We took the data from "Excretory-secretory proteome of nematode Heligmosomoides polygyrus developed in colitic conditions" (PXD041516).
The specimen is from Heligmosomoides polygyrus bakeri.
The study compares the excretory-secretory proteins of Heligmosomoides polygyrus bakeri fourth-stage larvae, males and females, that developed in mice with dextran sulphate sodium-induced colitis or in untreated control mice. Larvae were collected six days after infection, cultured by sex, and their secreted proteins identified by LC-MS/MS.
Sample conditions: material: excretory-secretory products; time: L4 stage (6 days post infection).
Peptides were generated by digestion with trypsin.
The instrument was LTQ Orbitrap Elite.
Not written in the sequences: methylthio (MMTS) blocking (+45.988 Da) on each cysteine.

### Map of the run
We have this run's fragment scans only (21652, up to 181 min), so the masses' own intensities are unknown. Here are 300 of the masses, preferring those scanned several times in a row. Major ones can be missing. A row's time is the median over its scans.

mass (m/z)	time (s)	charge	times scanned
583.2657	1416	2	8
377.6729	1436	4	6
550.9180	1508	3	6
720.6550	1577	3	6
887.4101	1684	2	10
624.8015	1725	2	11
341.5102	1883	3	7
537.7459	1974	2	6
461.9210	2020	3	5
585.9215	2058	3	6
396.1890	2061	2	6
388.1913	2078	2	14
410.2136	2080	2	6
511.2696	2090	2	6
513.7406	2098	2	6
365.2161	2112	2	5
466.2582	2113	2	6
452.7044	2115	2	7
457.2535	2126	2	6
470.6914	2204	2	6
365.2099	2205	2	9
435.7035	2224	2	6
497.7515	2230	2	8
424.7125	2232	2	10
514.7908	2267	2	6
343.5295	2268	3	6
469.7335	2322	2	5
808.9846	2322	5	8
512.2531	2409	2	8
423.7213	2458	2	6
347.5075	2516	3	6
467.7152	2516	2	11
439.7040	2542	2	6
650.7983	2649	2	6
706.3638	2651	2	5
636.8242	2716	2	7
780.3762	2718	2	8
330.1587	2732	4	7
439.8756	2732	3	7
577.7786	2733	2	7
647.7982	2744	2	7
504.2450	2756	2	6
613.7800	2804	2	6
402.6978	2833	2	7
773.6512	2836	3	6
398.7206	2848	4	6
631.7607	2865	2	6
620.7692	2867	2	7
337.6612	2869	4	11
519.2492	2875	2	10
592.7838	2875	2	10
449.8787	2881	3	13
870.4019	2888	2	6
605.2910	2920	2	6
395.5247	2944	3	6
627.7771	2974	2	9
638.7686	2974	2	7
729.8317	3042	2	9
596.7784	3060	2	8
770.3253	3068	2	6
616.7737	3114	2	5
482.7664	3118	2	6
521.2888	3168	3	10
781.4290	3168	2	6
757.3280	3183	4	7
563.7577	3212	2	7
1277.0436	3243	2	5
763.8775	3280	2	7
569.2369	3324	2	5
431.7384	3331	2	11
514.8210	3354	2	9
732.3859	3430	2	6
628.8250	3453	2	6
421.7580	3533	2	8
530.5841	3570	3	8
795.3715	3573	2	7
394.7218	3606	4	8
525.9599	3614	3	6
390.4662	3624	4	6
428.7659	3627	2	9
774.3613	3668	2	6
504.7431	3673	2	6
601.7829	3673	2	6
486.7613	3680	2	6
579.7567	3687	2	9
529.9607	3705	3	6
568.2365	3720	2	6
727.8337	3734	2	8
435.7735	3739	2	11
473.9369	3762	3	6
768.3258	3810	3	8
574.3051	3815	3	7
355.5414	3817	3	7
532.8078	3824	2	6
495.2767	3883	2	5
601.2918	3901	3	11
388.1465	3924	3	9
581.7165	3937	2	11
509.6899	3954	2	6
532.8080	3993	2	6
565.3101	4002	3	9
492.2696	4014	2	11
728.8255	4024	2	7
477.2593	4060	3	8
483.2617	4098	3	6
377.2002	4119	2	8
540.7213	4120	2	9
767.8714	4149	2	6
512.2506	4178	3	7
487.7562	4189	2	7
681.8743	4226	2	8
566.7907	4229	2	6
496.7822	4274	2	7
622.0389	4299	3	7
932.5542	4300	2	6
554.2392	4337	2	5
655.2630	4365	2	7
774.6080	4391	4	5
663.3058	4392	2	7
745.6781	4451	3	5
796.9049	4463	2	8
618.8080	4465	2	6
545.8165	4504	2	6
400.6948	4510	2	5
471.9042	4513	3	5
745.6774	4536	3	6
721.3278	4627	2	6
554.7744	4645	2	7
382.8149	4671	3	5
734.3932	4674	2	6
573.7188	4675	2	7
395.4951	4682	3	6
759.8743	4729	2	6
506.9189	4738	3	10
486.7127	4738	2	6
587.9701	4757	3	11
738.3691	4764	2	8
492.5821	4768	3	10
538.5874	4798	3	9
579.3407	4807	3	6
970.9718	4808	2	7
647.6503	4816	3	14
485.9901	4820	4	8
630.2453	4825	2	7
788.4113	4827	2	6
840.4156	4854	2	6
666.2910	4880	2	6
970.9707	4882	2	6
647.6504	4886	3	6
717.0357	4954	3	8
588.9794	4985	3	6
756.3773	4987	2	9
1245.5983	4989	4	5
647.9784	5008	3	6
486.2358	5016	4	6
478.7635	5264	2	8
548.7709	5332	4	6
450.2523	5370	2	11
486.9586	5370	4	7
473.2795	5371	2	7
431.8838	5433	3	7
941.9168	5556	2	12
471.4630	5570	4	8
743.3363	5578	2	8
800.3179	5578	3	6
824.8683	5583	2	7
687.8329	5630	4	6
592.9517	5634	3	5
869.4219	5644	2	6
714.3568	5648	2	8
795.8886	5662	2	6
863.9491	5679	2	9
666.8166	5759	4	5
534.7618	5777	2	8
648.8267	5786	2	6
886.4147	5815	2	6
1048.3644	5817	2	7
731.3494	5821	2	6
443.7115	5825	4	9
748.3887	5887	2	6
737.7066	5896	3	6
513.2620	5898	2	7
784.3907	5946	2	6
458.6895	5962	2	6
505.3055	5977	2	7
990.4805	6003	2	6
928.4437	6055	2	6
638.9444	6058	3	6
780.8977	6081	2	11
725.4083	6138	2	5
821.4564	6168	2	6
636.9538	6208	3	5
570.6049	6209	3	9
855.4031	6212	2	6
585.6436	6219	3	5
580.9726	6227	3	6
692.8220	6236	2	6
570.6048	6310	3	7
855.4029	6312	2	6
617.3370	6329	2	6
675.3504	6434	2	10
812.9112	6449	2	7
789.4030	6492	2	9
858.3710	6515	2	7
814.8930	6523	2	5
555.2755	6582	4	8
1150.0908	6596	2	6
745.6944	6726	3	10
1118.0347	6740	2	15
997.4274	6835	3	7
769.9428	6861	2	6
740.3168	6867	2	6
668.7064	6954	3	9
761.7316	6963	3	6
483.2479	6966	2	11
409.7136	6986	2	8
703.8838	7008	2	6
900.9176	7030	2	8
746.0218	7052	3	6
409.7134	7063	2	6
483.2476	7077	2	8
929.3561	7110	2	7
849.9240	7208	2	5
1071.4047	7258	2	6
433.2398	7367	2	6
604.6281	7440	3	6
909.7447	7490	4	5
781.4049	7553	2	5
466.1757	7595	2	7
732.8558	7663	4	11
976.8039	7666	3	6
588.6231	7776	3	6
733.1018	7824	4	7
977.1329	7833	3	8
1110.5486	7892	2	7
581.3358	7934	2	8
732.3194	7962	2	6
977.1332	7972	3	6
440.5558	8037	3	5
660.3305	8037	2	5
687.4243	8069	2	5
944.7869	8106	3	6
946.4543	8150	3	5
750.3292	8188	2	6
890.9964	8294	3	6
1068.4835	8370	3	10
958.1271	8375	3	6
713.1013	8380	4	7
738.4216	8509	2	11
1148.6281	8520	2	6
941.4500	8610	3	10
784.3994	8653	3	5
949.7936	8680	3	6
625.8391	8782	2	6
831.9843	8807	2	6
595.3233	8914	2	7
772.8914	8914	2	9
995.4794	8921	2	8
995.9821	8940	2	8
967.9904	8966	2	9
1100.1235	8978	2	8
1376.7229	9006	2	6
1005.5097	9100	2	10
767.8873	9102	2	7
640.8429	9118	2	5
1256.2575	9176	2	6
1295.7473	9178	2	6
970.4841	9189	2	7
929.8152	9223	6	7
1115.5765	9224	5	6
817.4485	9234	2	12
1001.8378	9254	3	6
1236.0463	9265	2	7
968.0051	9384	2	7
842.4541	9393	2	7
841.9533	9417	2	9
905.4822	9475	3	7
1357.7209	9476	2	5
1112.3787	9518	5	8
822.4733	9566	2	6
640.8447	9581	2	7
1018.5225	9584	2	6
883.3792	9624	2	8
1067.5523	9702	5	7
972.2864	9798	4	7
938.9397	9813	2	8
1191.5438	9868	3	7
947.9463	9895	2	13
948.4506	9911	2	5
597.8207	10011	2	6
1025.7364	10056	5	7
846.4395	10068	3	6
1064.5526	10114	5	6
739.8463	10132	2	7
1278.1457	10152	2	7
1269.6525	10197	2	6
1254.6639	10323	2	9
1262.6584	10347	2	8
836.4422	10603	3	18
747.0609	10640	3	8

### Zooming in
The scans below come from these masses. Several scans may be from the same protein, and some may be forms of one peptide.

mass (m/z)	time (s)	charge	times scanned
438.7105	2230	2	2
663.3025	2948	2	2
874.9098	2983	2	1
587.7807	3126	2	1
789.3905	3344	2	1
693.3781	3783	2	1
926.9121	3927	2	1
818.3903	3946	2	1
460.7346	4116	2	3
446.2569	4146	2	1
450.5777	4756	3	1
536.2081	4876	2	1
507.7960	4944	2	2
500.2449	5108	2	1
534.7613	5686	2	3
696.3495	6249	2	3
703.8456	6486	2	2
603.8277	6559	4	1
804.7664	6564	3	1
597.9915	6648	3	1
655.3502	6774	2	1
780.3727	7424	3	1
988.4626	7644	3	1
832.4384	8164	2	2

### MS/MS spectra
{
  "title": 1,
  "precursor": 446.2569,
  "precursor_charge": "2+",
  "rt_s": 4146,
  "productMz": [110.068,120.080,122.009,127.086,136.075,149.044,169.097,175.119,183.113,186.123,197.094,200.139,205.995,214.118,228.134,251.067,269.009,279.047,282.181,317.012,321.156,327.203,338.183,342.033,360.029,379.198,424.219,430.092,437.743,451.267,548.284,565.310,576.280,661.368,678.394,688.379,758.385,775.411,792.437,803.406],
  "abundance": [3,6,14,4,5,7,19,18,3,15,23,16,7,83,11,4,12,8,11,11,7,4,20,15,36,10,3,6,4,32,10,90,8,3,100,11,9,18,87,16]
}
Identified fragments:
678.394  y5
565.310  y4
792.437  y6
214.118  b2
451.267  y3
197.094  b2-NH3
338.183  y2
175.119  y1
775.411  y6-NH3
200.139  internal NI-CO
186.123  a2
228.134  internal NI
548.284  y4-NH3
321.156  y2-NH3
136.075  imm Y
327.203  b3
437.743  parent-NH3++
424.219  b4-NH3
661.368  y5-NH3
Possible identities:
#1 VNINLYR (99%)
Source protein: Galectin (HPBE_LOCUS10476, A0A3P7ZLW5)

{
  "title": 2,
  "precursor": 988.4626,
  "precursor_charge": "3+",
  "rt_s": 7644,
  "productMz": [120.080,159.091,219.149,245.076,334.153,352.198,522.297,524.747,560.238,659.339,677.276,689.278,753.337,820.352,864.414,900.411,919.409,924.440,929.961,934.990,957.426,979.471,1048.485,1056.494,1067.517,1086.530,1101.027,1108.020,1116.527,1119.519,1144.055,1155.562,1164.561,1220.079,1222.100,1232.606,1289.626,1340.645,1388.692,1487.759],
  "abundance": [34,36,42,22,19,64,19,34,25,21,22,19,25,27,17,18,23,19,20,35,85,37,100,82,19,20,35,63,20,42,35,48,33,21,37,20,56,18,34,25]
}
Identified fragments:
1048.485  y8
1289.626  y11
1119.519  y9
1222.100  y23++
1144.055  y21++
934.990  y17++
524.747  y8++
120.080  imm F
1388.692  y12
1487.759  y13
245.076  b2
677.276  b6
1232.606  y10
1086.530  y20++
Possible identities:
#1 EDFEGVDTSDPNAVVVGLAPSEFHFER (90%)
Source protein: Haloacid dehalogenase-like hydrolase domain-containing protein 2 (HPBE_LOCUS11567, A0A3P7YLN5)

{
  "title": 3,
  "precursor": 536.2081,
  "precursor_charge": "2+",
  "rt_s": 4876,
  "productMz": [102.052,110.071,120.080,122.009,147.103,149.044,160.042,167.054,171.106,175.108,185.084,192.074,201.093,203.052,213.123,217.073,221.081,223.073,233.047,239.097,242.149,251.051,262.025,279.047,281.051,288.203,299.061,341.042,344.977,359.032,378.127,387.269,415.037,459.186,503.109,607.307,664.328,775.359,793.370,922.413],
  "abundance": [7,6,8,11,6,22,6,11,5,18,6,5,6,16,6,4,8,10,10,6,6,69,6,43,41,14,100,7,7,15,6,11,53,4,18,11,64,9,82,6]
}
Identified fragments:
793.370  y7
251.051  a2
664.328  y6
279.047  b2
288.203  y2
122.009  a1
607.307  y5
387.269  y3
775.359  y7-H2O
922.413  y8
Possible identities:
#1 CEEGACVLR (99%)
Source protein: Uncharacterized protein (HPBE_LOCUS1166, A0A3P7WPG6)

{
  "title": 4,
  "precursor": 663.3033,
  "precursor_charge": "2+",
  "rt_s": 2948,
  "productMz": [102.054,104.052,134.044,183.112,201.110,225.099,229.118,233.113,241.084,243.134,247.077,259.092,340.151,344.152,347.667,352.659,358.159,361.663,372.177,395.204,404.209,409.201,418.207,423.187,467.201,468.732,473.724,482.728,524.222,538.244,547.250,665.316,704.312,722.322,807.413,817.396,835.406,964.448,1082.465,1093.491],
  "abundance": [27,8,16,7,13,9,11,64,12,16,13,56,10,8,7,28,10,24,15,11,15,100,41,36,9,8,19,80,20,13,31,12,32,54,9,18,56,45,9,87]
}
Identified fragments:
409.201  b10-H2O++
1093.491  b12
482.728  b11++
233.113  y2
835.406  b10
259.092  internal EE
722.322  b9
964.448  b11
418.207  b10++
704.312  b9-H2O
547.250  b12++
352.659  b9-H2O++
102.054  imm E
361.663  b9++
524.222  b7
473.724  b11-H2O++
817.396  b10-H2O
134.044  y1
243.134  internal IE
372.177  internal IEE
538.244  b12-H2O++
241.084  internal EE-H2O
229.118  internal EV
340.151  internal EEV-H2O
358.159  internal EEV
225.099  b2
807.413  a10
467.201  b6
Possible identities:
#1 SHGGAGGPTIEEVD (99%)
Source protein: Heat shock protein 70 (HPBE_LOCUS9589, A0A183FPM9)

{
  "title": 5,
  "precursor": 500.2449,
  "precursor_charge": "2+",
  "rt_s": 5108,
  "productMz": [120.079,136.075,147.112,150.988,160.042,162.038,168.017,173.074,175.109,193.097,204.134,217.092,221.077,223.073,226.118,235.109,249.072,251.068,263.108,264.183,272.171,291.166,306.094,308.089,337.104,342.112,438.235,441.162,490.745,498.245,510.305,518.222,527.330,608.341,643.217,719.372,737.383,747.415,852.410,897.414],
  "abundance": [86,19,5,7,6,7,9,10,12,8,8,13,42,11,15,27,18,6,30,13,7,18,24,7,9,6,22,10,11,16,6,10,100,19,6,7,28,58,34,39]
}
Identified fragments:
120.079  imm F
852.410  y8
737.383  y7
235.109  a2
438.235  y4
608.341  y6
291.166  y3
204.134  y2
719.372  y7-H2O
147.112  y1
Possible identities:
#1 FDEGIFSGK (99%)
Source protein: Galectin (HPBE_LOCUS10476, A0A3P7ZLW5)

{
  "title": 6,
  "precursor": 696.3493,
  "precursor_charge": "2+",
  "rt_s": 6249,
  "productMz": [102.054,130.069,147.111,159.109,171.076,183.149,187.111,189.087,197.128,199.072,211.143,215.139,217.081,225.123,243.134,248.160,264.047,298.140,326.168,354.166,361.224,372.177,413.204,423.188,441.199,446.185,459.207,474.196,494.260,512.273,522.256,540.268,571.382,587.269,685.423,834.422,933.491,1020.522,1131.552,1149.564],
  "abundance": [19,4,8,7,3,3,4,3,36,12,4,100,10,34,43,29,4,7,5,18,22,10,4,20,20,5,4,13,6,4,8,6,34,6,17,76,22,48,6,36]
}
Identified fragments:
215.139  a2
834.422  y7
1020.522  y9
243.134  b2
1149.564  y10
225.123  b2-H2O
571.382  y5
248.160  y2
933.491  y8
441.199  b4-H2O
102.054  a1
354.166  b3-H2O
685.423  y6
199.072  internal ES-H2O
372.177  b3
217.081  internal ES
147.111  y1
540.268  b5-H2O
1131.552  y10-H2O
211.143  internal PI
459.207  b4
264.047  internal CN
189.087  internal ES-CO
183.149  internal PI-CO
Possible identities:
#1 ELESVCNPIITK (99%)
Source protein: Heat shock protein 70 (HPBE_LOCUS9589, A0A183FPM9)

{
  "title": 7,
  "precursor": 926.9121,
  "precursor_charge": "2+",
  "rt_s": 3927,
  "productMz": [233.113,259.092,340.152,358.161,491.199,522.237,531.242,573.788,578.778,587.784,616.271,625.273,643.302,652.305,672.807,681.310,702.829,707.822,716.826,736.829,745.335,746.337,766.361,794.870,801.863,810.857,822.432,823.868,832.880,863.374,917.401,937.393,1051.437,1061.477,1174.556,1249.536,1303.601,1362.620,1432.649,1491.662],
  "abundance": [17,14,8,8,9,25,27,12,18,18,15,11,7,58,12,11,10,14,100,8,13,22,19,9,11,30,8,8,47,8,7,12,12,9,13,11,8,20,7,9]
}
Relative to scan 4, this peptide measures about 527.22 Da heavier. The peaks in common include that scan's y2. Moved by the same mass, divided by the ion's charge: scan 4's b7 to 1051.437 (b14 here), b9 to 1249.536 (b16 here), b9++ to 625.273 (b16++ here), b10 to 1362.620 (b17 here), b11 to 1491.662 (b18 here).
Identified fragments:
832.880  y19++
810.857  b19++
746.337  b18++
1362.620  b17
233.113  y2
616.271  b16-H2O++
1051.437  b14
672.807  b17-H2O++
937.393  b12
625.273  b16++
1249.536  b16
1491.662  b18
491.199  y4
358.161  internal EEV
340.152  internal EEV-H2O
823.868  y19-H2O++
Possible identities:
#1 GMPGGGASHGGAGGPTIEEVD (90%)
Source protein: Heat shock protein 70 (HPBE_LOCUS9589, A0A183FPM9)

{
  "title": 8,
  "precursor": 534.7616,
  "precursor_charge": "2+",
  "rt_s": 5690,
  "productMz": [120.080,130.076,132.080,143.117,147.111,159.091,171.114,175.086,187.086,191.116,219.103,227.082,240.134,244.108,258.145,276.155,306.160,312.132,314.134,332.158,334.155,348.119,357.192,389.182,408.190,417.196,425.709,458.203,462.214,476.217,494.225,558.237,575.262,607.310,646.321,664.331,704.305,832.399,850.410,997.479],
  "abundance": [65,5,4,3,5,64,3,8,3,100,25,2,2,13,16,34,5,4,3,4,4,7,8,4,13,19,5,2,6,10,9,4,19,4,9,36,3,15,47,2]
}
Identified fragments:
664.331  b5
276.155  y2
258.145  y2-H2O
646.321  b5-H2O
147.111  y1
Possible identities:
#1 M[Oxidation]RTMKEEK (25%)
#2 MRTM[Oxidation]KEEK (5%)
#3 anything else (70%)
The fragments leave the site open.
Source protein: Uncharacterized protein (HPBE_LOCUS7635, A0A183FKG5), if the peptide is right

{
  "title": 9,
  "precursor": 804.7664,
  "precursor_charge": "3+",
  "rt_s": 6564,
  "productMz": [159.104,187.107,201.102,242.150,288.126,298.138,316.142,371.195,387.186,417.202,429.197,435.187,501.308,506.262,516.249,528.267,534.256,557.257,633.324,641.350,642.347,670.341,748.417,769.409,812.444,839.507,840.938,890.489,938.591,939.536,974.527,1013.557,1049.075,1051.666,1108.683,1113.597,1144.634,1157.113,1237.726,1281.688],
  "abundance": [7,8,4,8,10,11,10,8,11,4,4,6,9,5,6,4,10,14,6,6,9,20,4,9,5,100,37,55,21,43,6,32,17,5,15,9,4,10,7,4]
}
Identified fragments:
890.489  y17++
1013.557  y19++
1049.075  y20++
298.138  b3-H2O
387.186  b4
534.256  b5
1157.113  y22++
1113.597  y21++
187.107  b2
633.324  b6
435.187  internal SEAF
516.249  b5-H2O
974.527  y9
641.350  y12++
506.262  a5
812.444  y15++
1281.688  y12
748.417  y14++
1144.634  y11
Possible identities:
#1 VSEAFVVGQTIHAVGTLSDKPTR (99%)
Source protein: Galectin (HPBE_LOCUS10476, A0A3P7ZLW5)

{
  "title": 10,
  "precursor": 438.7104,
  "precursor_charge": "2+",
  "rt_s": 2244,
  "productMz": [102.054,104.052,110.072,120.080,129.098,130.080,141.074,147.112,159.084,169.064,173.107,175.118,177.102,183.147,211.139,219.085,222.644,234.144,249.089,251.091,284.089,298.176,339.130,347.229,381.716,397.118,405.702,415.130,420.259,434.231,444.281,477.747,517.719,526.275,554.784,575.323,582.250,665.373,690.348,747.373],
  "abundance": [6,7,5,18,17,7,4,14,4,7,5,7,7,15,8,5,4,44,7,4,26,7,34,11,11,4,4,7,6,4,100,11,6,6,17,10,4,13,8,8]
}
Identified fragments:
444.281  y4
234.144  y2
284.089  b3-H2O
147.112  y1
347.229  y3
575.323  y5
747.373  y7
690.348  y6
104.052  imm M
298.176  internal PIS
415.130  b4-H2O
102.054  a1
222.644  y4++
Possible identities:
#1 EGDMPISK (99%)
Source protein: Galectin (HPBE_LOCUS10476, A0A3P7ZLW5)

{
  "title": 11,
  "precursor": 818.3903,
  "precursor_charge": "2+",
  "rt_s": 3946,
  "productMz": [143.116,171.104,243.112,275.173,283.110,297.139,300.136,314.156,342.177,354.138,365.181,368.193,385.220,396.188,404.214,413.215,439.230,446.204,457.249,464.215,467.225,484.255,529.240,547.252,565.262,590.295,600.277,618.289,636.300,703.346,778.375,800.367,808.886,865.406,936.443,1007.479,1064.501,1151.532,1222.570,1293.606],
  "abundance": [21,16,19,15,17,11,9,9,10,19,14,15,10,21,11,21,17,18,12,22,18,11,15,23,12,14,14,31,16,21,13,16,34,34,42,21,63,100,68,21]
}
Identified fragments:
1151.532  y12
1222.570  y13
1064.501  y11
936.443  y9
808.886  parent-H2O++
865.406  y8
396.188  b5-NH3
1293.606  y14
413.215  b5
143.116  a2
1007.479  y10
467.225  b6-NH3
275.173  y3
590.295  y5
778.375  y7
404.214  y4
484.255  b6
342.177  b4
385.220  a5
Possible identities:
#1 GIGNAASGAASSTWEGAK with an M+1 precursor (99%)
Source protein: Senescence domain-containing protein (HPBE_LOCUS5590, A0A3P7XHG9)

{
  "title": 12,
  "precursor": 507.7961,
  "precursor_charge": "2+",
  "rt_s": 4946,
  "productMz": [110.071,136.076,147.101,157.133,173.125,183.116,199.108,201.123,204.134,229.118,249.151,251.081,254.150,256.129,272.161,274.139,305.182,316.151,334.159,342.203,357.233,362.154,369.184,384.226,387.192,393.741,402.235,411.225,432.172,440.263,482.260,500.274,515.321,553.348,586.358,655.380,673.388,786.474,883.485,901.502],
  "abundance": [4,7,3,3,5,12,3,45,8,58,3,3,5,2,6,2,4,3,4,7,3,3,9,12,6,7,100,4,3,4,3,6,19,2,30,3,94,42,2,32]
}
Identified fragments:
402.235  y4
673.388  y7
229.118  b2
201.123  a2
786.474  y8
901.502  y9
586.358  y6
515.321  y5
384.226  y4-H2O
204.134  y2
342.203  b3
393.741  y8++
272.161  internal ISA
500.274  b5
254.150  internal ISA-H2O
411.225  b4-H2O
305.182  y3
316.151  internal DIS
655.380  y7-H2O
199.108  internal PT
482.260  b5-H2O
256.129  internal PTG
883.485  y9-H2O
Possible identities:
#1 LDISALPTGK (99%)
Source protein: Galectin (HPBE_LOCUS10476, A0A3P7ZLW5)

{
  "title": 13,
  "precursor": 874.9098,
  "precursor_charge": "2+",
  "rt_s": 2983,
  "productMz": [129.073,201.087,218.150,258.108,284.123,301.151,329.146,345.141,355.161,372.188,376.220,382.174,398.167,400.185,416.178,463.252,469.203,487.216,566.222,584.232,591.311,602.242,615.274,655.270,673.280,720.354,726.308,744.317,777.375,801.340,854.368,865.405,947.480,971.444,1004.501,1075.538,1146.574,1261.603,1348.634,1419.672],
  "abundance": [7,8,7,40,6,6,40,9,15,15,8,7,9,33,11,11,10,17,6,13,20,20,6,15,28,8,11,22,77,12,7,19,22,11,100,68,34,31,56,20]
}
Identified fragments:
1004.501  y12
777.375  y9
1075.538  y13
1348.634  y16
258.108  b3
329.146  b4
1146.574  y14
400.185  b5
1261.603  y15
673.280  b8
947.480  y11
744.317  b9
1419.672  y17
602.242  b7
591.311  y7
865.405  parent-H2O++
487.216  b6
655.270  b8-H2O
372.188  a5
584.232  b7-H2O
801.340  b10
726.308  b9-H2O
971.444  b12
463.252  y5
469.203  b6-H2O
345.141  internal AASD
720.354  y8
376.220  y4
201.087  internal EA
382.174  b5-H2O
218.150  y2
854.368  b11-H2O
301.151  a4
Possible identities:
#1 AGEAASDAAGAVGEGASSAAK with an M+1 precursor (99%)
Source protein: Senescence domain-containing protein (HPBE_LOCUS5590, A0A3P7XHG9)

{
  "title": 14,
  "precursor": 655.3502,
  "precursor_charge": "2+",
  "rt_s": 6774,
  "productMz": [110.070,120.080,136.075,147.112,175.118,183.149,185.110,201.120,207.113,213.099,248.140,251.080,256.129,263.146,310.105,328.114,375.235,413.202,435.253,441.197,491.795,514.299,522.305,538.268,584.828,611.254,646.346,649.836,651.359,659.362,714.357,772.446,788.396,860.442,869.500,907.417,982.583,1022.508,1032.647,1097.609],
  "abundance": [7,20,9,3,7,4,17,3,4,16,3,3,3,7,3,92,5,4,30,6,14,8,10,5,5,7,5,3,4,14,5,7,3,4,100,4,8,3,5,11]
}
Identified fragments:
869.500  y7
328.114  b3
435.253  y7++
120.080  imm F
491.795  y8++
659.362  y5
1097.609  y9
522.305  y4
982.583  y8
772.446  y6
175.118  y1
110.070  imm H
441.197  b4
584.828  y10++
646.346  parent-H2O++
375.235  y3
413.202  a4
310.105  b3-H2O
788.396  b7
Possible identities:
#1 [Delta:H(2)C(2)]-DADLPLHFSIR (85%)
#2 anything else (15%)
Source protein: Galectin (HPBE_LOCUS10476, A0A3P7ZLW5)

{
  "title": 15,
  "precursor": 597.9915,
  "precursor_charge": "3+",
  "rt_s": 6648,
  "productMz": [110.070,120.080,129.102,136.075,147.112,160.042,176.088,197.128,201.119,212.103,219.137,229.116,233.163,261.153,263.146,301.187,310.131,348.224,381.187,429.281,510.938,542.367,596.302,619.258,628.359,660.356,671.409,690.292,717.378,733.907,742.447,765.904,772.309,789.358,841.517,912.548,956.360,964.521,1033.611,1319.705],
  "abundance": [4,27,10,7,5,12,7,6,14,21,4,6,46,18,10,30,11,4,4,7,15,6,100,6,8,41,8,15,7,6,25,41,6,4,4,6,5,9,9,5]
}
Identified fragments:
233.163  a2
765.904  y14++
660.356  y12++
301.187  y3
120.080  imm F
742.447  y7
212.103  internal PN
510.938  y14+++
690.292  internal PNPYM[Oxidation]A
129.102  y1-H2O
671.409  y6
628.359  y12-CH4SO++
429.281  y4
717.378  y13++
136.075  imm Y
619.258  internal PNPYM[Oxidation]
912.548  y9
542.367  y5
733.907  y14-CH4SO++
1319.705  y12
147.112  y1
841.517  y8
Possible identities:
#1 IFPNPYM[Oxidation]AVAELKPGK with an M+1 precursor (85%)
#2 IFPNP[Oxidation]YMAVAELKPGK with an M+1 precursor (15%)
The fragments leave the site open.
Source protein: Galectin (HPBE_LOCUS10476, A0A3P7ZLW5)

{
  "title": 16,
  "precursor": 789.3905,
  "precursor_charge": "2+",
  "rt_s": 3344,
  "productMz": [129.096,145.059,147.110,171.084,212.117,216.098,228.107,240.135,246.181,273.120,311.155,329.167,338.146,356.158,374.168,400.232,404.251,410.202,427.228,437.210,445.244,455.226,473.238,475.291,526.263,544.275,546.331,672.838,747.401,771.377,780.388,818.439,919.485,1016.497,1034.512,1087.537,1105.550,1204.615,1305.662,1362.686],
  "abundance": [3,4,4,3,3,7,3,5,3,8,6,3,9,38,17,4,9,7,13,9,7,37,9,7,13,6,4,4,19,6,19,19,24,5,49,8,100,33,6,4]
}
Identified fragments:
1105.550  y12
1034.512  y11
356.158  b5-H2O
455.226  b6-H2O
1204.615  y13
919.485  y10
818.439  y9
747.401  y8
780.388  parent-H2O++
374.168  b5
526.263  b7-H2O
473.238  b6
404.251  y4
1087.537  y12-H2O
273.120  b4
475.291  y5
445.244  a6
216.098  b3
544.275  b7
1305.662  y14
1016.497  y11-H2O
546.331  y6
1362.686  y15
145.059  b2
672.838  y15-H2O++
246.181  y2
Possible identities:
#1 SGAGTVADTASNAAGTVK (99%)
Source protein: Senescence domain-containing protein (HPBE_LOCUS5590, A0A3P7XHG9)

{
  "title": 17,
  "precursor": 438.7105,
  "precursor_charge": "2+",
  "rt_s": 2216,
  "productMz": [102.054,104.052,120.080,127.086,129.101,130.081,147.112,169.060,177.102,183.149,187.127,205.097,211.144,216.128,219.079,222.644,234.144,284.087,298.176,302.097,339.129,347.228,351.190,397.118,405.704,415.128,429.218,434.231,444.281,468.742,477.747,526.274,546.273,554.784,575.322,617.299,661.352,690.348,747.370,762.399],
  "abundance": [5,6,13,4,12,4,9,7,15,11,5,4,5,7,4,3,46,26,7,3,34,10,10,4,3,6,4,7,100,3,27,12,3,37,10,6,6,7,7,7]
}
Same precursor as scan 10 and at about the same time. Shared peaks include that scan's y1, y2, y3, y4, y4++, y5, y6 and y7.
Identified fragments:
444.281  y4
234.144  y2
284.087  b3-H2O
129.101  y1-H2O
183.149  internal PI-CO
575.322  y5
347.228  y3
147.112  y1
747.370  y7
690.348  y6
169.060  b2-H2O
298.176  internal PIS
104.052  imm M
415.128  b4-H2O
211.144  internal PI
102.054  a1
429.218  internal MPIS
222.644  y4++
302.097  b3
Possible identities:
#1 EGDMPISK (99%)
Source protein: Galectin (HPBE_LOCUS10476, A0A3P7ZLW5)

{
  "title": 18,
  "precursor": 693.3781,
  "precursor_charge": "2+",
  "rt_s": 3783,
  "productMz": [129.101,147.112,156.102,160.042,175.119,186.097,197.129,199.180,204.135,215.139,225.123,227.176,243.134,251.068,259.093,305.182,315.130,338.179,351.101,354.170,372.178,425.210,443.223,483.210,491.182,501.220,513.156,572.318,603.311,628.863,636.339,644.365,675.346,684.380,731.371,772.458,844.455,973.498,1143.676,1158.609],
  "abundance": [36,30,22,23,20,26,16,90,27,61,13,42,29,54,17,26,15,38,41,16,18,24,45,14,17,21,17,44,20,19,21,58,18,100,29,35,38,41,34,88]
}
Identified fragments:
684.380  parent-H2O++
215.139  a2
644.365  y6
572.318  y10++
129.101  y1-H2O
772.458  y7
147.112  y1
243.134  b2
204.135  y2
305.182  y3
501.220  b4
628.863  y11++
372.178  b3
354.170  b3-H2O
483.210  b4-H2O
225.123  b2-H2O
Possible identities:
#1 EIEELKPEITGK (99%)
Source protein: Small ribosomal subunit protein RACK1 (HPBE_LOCUS21684, A0A183GGR0)

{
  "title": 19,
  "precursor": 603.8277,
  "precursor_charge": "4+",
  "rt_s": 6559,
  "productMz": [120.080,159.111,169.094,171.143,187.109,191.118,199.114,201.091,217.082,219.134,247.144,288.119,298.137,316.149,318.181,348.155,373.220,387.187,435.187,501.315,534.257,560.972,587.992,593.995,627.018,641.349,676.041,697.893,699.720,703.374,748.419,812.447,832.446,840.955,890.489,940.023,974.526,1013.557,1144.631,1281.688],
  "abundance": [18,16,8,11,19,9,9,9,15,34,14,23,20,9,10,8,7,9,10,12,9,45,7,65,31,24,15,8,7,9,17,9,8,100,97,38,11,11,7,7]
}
The same neutral mass as scan 9, at another charge and at about the same time. The peaks in common include scan 9's y9, y11, y12, y12++, y14++, y15++, y17++ and y19++.
Identified fragments:
840.955  y16++
890.489  y17++
593.995  y17+++
560.972  y16+++
940.023  y18++
627.018  y18+++
641.349  y12++
288.119  internal SEA
298.137  b3-H2O
187.109  b2
120.080  imm F
748.419  y14++
159.111  a2
676.041  y19+++
217.082  internal SE
247.144  internal FV
501.315  y4
974.526  y9
1013.557  y19++
318.181  internal AFV
435.187  internal SEAF
387.187  b4
316.149  b3
534.257  b5
703.374  y6
812.447  y15++
697.893  y13++
348.155  internal EAF
832.446  y16-NH3++
373.220  y3
699.720  y20+++
1144.631  y11
1281.688  y12
Possible identities:
#1 VSEAFVVGQTIHAVGTLSDKPTR (99%)
Source protein: Galectin (HPBE_LOCUS10476, A0A3P7ZLW5)

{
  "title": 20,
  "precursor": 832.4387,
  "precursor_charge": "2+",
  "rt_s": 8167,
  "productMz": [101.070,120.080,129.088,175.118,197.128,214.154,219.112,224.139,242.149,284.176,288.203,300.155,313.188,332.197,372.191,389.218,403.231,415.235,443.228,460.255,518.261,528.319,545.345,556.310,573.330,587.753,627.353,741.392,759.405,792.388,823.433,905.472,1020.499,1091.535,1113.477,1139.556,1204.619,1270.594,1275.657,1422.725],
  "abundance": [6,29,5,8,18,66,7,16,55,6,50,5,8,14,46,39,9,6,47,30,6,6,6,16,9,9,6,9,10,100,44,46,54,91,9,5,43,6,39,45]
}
Identified fragments:
792.388  y6
1091.535  y9
214.154  a2
242.149  b2
1020.499  y8
288.203  y2
443.228  b4-NH3
372.191  b3-NH3
905.472  y7
1422.725  y12
823.433  parent-H2O++
1204.619  y10
389.218  b3
1275.657  y11
460.255  b4
120.080  imm F
556.310  b5-NH3
224.139  b2-H2O
332.197  internal LFA
759.405  b7
403.231  y3
741.392  b7-H2O
175.118  y1
219.112  internal FA
101.070  a1
627.353  b6-NH3
300.155  internal LAD
Possible identities:
#1 QLFALADIPYEDIR (99%)
Source protein: glutathione transferase (HPBE_LOCUS4656, A0A3P7WLV8)

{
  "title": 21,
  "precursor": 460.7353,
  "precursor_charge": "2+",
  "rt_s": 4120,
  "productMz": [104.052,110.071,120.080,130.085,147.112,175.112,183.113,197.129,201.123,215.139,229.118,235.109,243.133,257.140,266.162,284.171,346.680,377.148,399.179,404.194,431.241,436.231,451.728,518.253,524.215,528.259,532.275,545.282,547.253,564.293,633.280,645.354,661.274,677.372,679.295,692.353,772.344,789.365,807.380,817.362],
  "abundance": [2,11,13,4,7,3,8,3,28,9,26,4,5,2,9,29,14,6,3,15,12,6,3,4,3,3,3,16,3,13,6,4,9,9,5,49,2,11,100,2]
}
Identified fragments:
807.380  y6
692.353  y5
284.171  y2
201.123  a2
229.118  b2
545.282  y4
404.194  y6++
346.680  y5++
120.080  imm F
431.241  y3
789.365  y6-H2O
110.071  imm H
266.162  y2-H2O
147.112  y1
377.148  internal DFN
130.085  y1-NH3
528.259  y4-NH3
399.179  internal NFH
524.215  internal DFNF
451.728  parent-H2O++
Possible identities:
#1 IDFNFHK (99%)
Source protein: Galectin (HPBE_LOCUS10476, A0A3P7ZLW5)

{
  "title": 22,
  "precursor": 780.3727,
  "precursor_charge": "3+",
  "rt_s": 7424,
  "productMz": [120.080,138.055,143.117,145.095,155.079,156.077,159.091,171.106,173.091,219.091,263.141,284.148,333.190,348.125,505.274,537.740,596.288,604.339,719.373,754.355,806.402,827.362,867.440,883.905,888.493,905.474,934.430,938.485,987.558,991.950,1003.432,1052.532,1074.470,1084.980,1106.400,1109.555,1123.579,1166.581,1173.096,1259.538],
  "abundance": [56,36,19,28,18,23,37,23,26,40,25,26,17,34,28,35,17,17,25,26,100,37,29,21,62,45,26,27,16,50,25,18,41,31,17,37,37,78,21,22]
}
Identified fragments:
806.402  y8
1166.581  y12
120.080  imm F
905.474  y9
1074.470  b12
1109.555  y11
505.274  y5
1003.432  b11
719.373  y7
143.117  a2
1052.532  y10
604.339  y6
333.190  y3
Possible identities:
#1 AVGDTTSDAANAVGGFVSDVATGTR (90%)
Source protein: Senescence domain-containing protein (HPBE_LOCUS5590, A0A3P7XHG9)

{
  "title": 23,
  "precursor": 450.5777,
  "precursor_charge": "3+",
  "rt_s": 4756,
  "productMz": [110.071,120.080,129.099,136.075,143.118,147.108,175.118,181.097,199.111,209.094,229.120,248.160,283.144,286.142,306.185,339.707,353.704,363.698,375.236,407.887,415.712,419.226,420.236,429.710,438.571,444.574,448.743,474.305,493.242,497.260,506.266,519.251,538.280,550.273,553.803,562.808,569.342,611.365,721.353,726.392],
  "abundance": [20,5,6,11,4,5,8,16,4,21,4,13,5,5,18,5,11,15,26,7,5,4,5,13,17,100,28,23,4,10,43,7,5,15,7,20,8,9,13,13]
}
Identified fragments:
444.574  parent-H2O+++
506.266  y9++
375.236  y3
474.305  y4
209.094  b2-NH3
110.071  imm H
562.808  y10++
306.185  y5++
363.698  y6++
721.353  b7-H2O
429.710  b8-H2O++
726.392  y6
497.260  y9-H2O++
611.365  y5
175.118  y1
553.803  y10-H2O++
286.142  internal LDG
493.242  b5-H2O
229.120  internal LD
Possible identities:
#1 QPLDGIDHVSIR (99%)
Source protein: Galectin (HPBE_LOCUS10476, A0A3P7ZLW5)

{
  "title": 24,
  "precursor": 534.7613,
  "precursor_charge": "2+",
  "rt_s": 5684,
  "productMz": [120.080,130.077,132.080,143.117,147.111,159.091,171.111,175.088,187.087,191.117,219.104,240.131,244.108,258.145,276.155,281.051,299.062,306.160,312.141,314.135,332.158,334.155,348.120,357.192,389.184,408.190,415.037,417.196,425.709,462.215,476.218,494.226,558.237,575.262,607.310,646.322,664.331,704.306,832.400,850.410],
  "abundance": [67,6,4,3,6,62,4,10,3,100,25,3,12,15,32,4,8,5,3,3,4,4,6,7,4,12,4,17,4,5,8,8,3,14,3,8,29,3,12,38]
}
Identified fragments:
276.155  y2
664.331  b5
258.145  y2-H2O
646.322  b5-H2O
147.111  y1
Possible identities:
#1 M[Oxidation]RTMKEEK (30%)
#2 MRTM[Oxidation]KEEK (10%)
#3 anything else (60%)
The fragments leave the site open.
Source protein: Uncharacterized protein (HPBE_LOCUS7635, A0A183FKG5), if the peptide is right

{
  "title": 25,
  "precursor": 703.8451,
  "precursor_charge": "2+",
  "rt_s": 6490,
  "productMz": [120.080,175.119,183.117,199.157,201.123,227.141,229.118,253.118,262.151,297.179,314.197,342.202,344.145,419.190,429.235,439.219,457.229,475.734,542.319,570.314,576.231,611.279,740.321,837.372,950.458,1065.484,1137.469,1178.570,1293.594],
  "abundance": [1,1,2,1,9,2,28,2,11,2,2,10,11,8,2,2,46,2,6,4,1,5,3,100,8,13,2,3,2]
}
Identified fragments:
837.372  y7
457.229  b4
229.118  b2
1065.484  y9
344.145  internal DID
262.151  y2
342.202  b3
201.123  a2
950.458  y8
419.190  y7++
542.319  a5
611.279  y5
570.314  b5
1178.570  y10
740.321  y6
439.219  b4-H2O
1293.594  y11
429.235  a4
475.734  y8++
175.119  y1
576.231  internal PESFD
120.080  imm F
Possible identities:
#1 LDIDIPESFDSR (99%)
Source protein: Pept_C1 domain-containing protein (A0A8L8KQY9)

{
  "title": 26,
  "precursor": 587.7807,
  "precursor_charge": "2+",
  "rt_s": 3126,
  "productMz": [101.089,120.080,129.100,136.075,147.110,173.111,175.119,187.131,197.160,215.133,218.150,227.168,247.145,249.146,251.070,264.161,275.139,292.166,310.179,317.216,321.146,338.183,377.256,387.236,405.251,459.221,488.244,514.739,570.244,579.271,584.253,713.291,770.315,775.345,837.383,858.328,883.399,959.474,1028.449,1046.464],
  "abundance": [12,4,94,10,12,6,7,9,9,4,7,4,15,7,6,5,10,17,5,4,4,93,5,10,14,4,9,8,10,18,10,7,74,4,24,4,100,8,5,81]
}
Identified fragments:
883.399  y7
338.183  y2
1046.464  y8
770.315  y6
837.383  b7
579.271  parent-NH3++
292.166  b2
405.251  b3
275.139  b2-NH3
136.075  imm Y
584.253  y4
387.236  b3-H2O
175.119  y1
713.291  y5
377.256  a3
1028.449  y8-H2O
Possible identities:
#1 KYIGEMDYR (99%)
Source protein: Galectin (HPBE_LOCUS10476, A0A3P7ZLW5)

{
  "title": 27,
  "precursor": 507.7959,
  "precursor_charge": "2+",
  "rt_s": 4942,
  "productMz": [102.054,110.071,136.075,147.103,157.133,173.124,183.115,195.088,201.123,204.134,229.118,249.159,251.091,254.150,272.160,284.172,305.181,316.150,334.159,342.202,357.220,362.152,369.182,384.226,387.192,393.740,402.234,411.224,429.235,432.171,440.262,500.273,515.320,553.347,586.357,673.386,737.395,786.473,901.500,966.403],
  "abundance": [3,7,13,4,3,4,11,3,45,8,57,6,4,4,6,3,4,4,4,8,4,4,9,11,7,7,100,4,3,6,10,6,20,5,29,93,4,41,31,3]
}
Same precursor as scan 12 and at about the same time. The peaks in common include scan 12's y3, y4, y5, y6, y7, y8, y8++ and y9.
Identified fragments:
402.234  y4
673.386  y7
229.118  b2
201.123  a2
786.473  y8
901.500  y9
586.357  y6
515.320  y5
384.226  y4-H2O
342.202  b3
204.134  y2
393.740  y8++
272.160  internal ISA
249.159  y5-H2O++
500.273  b5
254.150  internal ISA-H2O
305.181  y3
411.224  b4-H2O
316.150  internal DIS
429.235  b4
Possible identities:
#1 LDISALPTGK (99%)
Source protein: Galectin (HPBE_LOCUS10476, A0A3P7ZLW5)

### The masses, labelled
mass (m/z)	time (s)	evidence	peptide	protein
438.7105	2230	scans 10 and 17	EGDMPISK	Galectin (A0A3P7ZLW5)
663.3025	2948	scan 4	SHGGAGGPTIEEVD	Heat shock protein 70 (A0A183FPM9)
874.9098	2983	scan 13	AGEAASDAAGAVGEGASSAAK with an M+1 precursor	Senescence domain-containing protein (A0A3P7XHG9)
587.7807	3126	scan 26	KYIGEMDYR	Galectin (A0A3P7ZLW5)
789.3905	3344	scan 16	SGAGTVADTASNAAGTVK	Senescence domain-containing protein (A0A3P7XHG9)
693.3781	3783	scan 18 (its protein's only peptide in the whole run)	EIEELKPEITGK	Small ribosomal subunit protein RACK1 (A0A183GGR0) (rests on one peptide)
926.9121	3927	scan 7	GMPGGGASHGGAGGPTIEEVD	Heat shock protein 70 (A0A183FPM9)
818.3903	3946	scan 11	GIGNAASGAASSTWEGAK with an M+1 precursor	Senescence domain-containing protein (A0A3P7XHG9)
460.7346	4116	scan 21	IDFNFHK	Galectin (A0A3P7ZLW5)
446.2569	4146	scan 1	VNINLYR	Galectin (A0A3P7ZLW5)
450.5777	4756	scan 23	QPLDGIDHVSIR	Galectin (A0A3P7ZLW5)
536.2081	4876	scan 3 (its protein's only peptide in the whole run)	CEEGACVLR	Uncharacterized protein (A0A3P7WPG6) (rests on one peptide)
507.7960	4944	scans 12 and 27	LDISALPTGK	Galectin (A0A3P7ZLW5)
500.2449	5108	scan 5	FDEGIFSGK	Galectin (A0A3P7ZLW5)
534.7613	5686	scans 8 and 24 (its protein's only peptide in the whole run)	M[Oxidation]RTMKEEK (only a guess)	Uncharacterized protein (A0A183FKG5), if the peptide is right (rests on one peptide)
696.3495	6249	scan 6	ELESVCNPIITK	Heat shock protein 70 (A0A183FPM9)
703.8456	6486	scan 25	LDIDIPESFDSR	Pept_C1 domain-containing protein (A0A8L8KQY9)
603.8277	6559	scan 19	VSEAFVVGQTIHAVGTLSDKPTR	Galectin (A0A3P7ZLW5)
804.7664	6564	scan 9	VSEAFVVGQTIHAVGTLSDKPTR	Galectin (A0A3P7ZLW5)
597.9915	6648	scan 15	IFPNPYM[Oxidation]AVAELKPGK with an M+1 precursor (site uncertain)	Galectin (A0A3P7ZLW5)
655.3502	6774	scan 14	[Delta:H(2)C(2)]-DADLPLHFSIR	Galectin (A0A3P7ZLW5)
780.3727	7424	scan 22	AVGDTTSDAANAVGGFVSDVATGTR	Senescence domain-containing protein (A0A3P7XHG9)
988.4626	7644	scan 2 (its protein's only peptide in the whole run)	EDFEGVDTSDPNAVVVGLAPSEFHFER	Haloacid dehalogenase-like hydrolase domain-containing protein 2 (A0A3P7YLN5) (rests on one peptide)
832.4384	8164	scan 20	QLFALADIPYEDIR	glutathione transferase (A0A3P7WLV8)

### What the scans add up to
- Scans 1, 5, 9, 10, 12, 14, 15, 17, 19, 21, 23, 26 and 27: 10 peptides of Galectin (HPBE_LOCUS10476, A0A3P7ZLW5). These scans cover residues 22-30, 37-66, 71-90, 145-156, 171-186, 188-197, 199-205 and 239-246 of its 317 residues.
- Scans 4, 6 and 7: 3 peptides of Heat shock protein 70 (HPBE_LOCUS9589, A0A183FPM9). These scans cover residues 597-608 and 623-643 of its 643 residues.
- Scans 11, 13, 16 and 22: 4 peptides of Senescence domain-containing protein (HPBE_LOCUS5590, A0A3P7XHG9). These scans cover residues 387-407, 484-501, 630-647 and 652-676 of its 694 residues.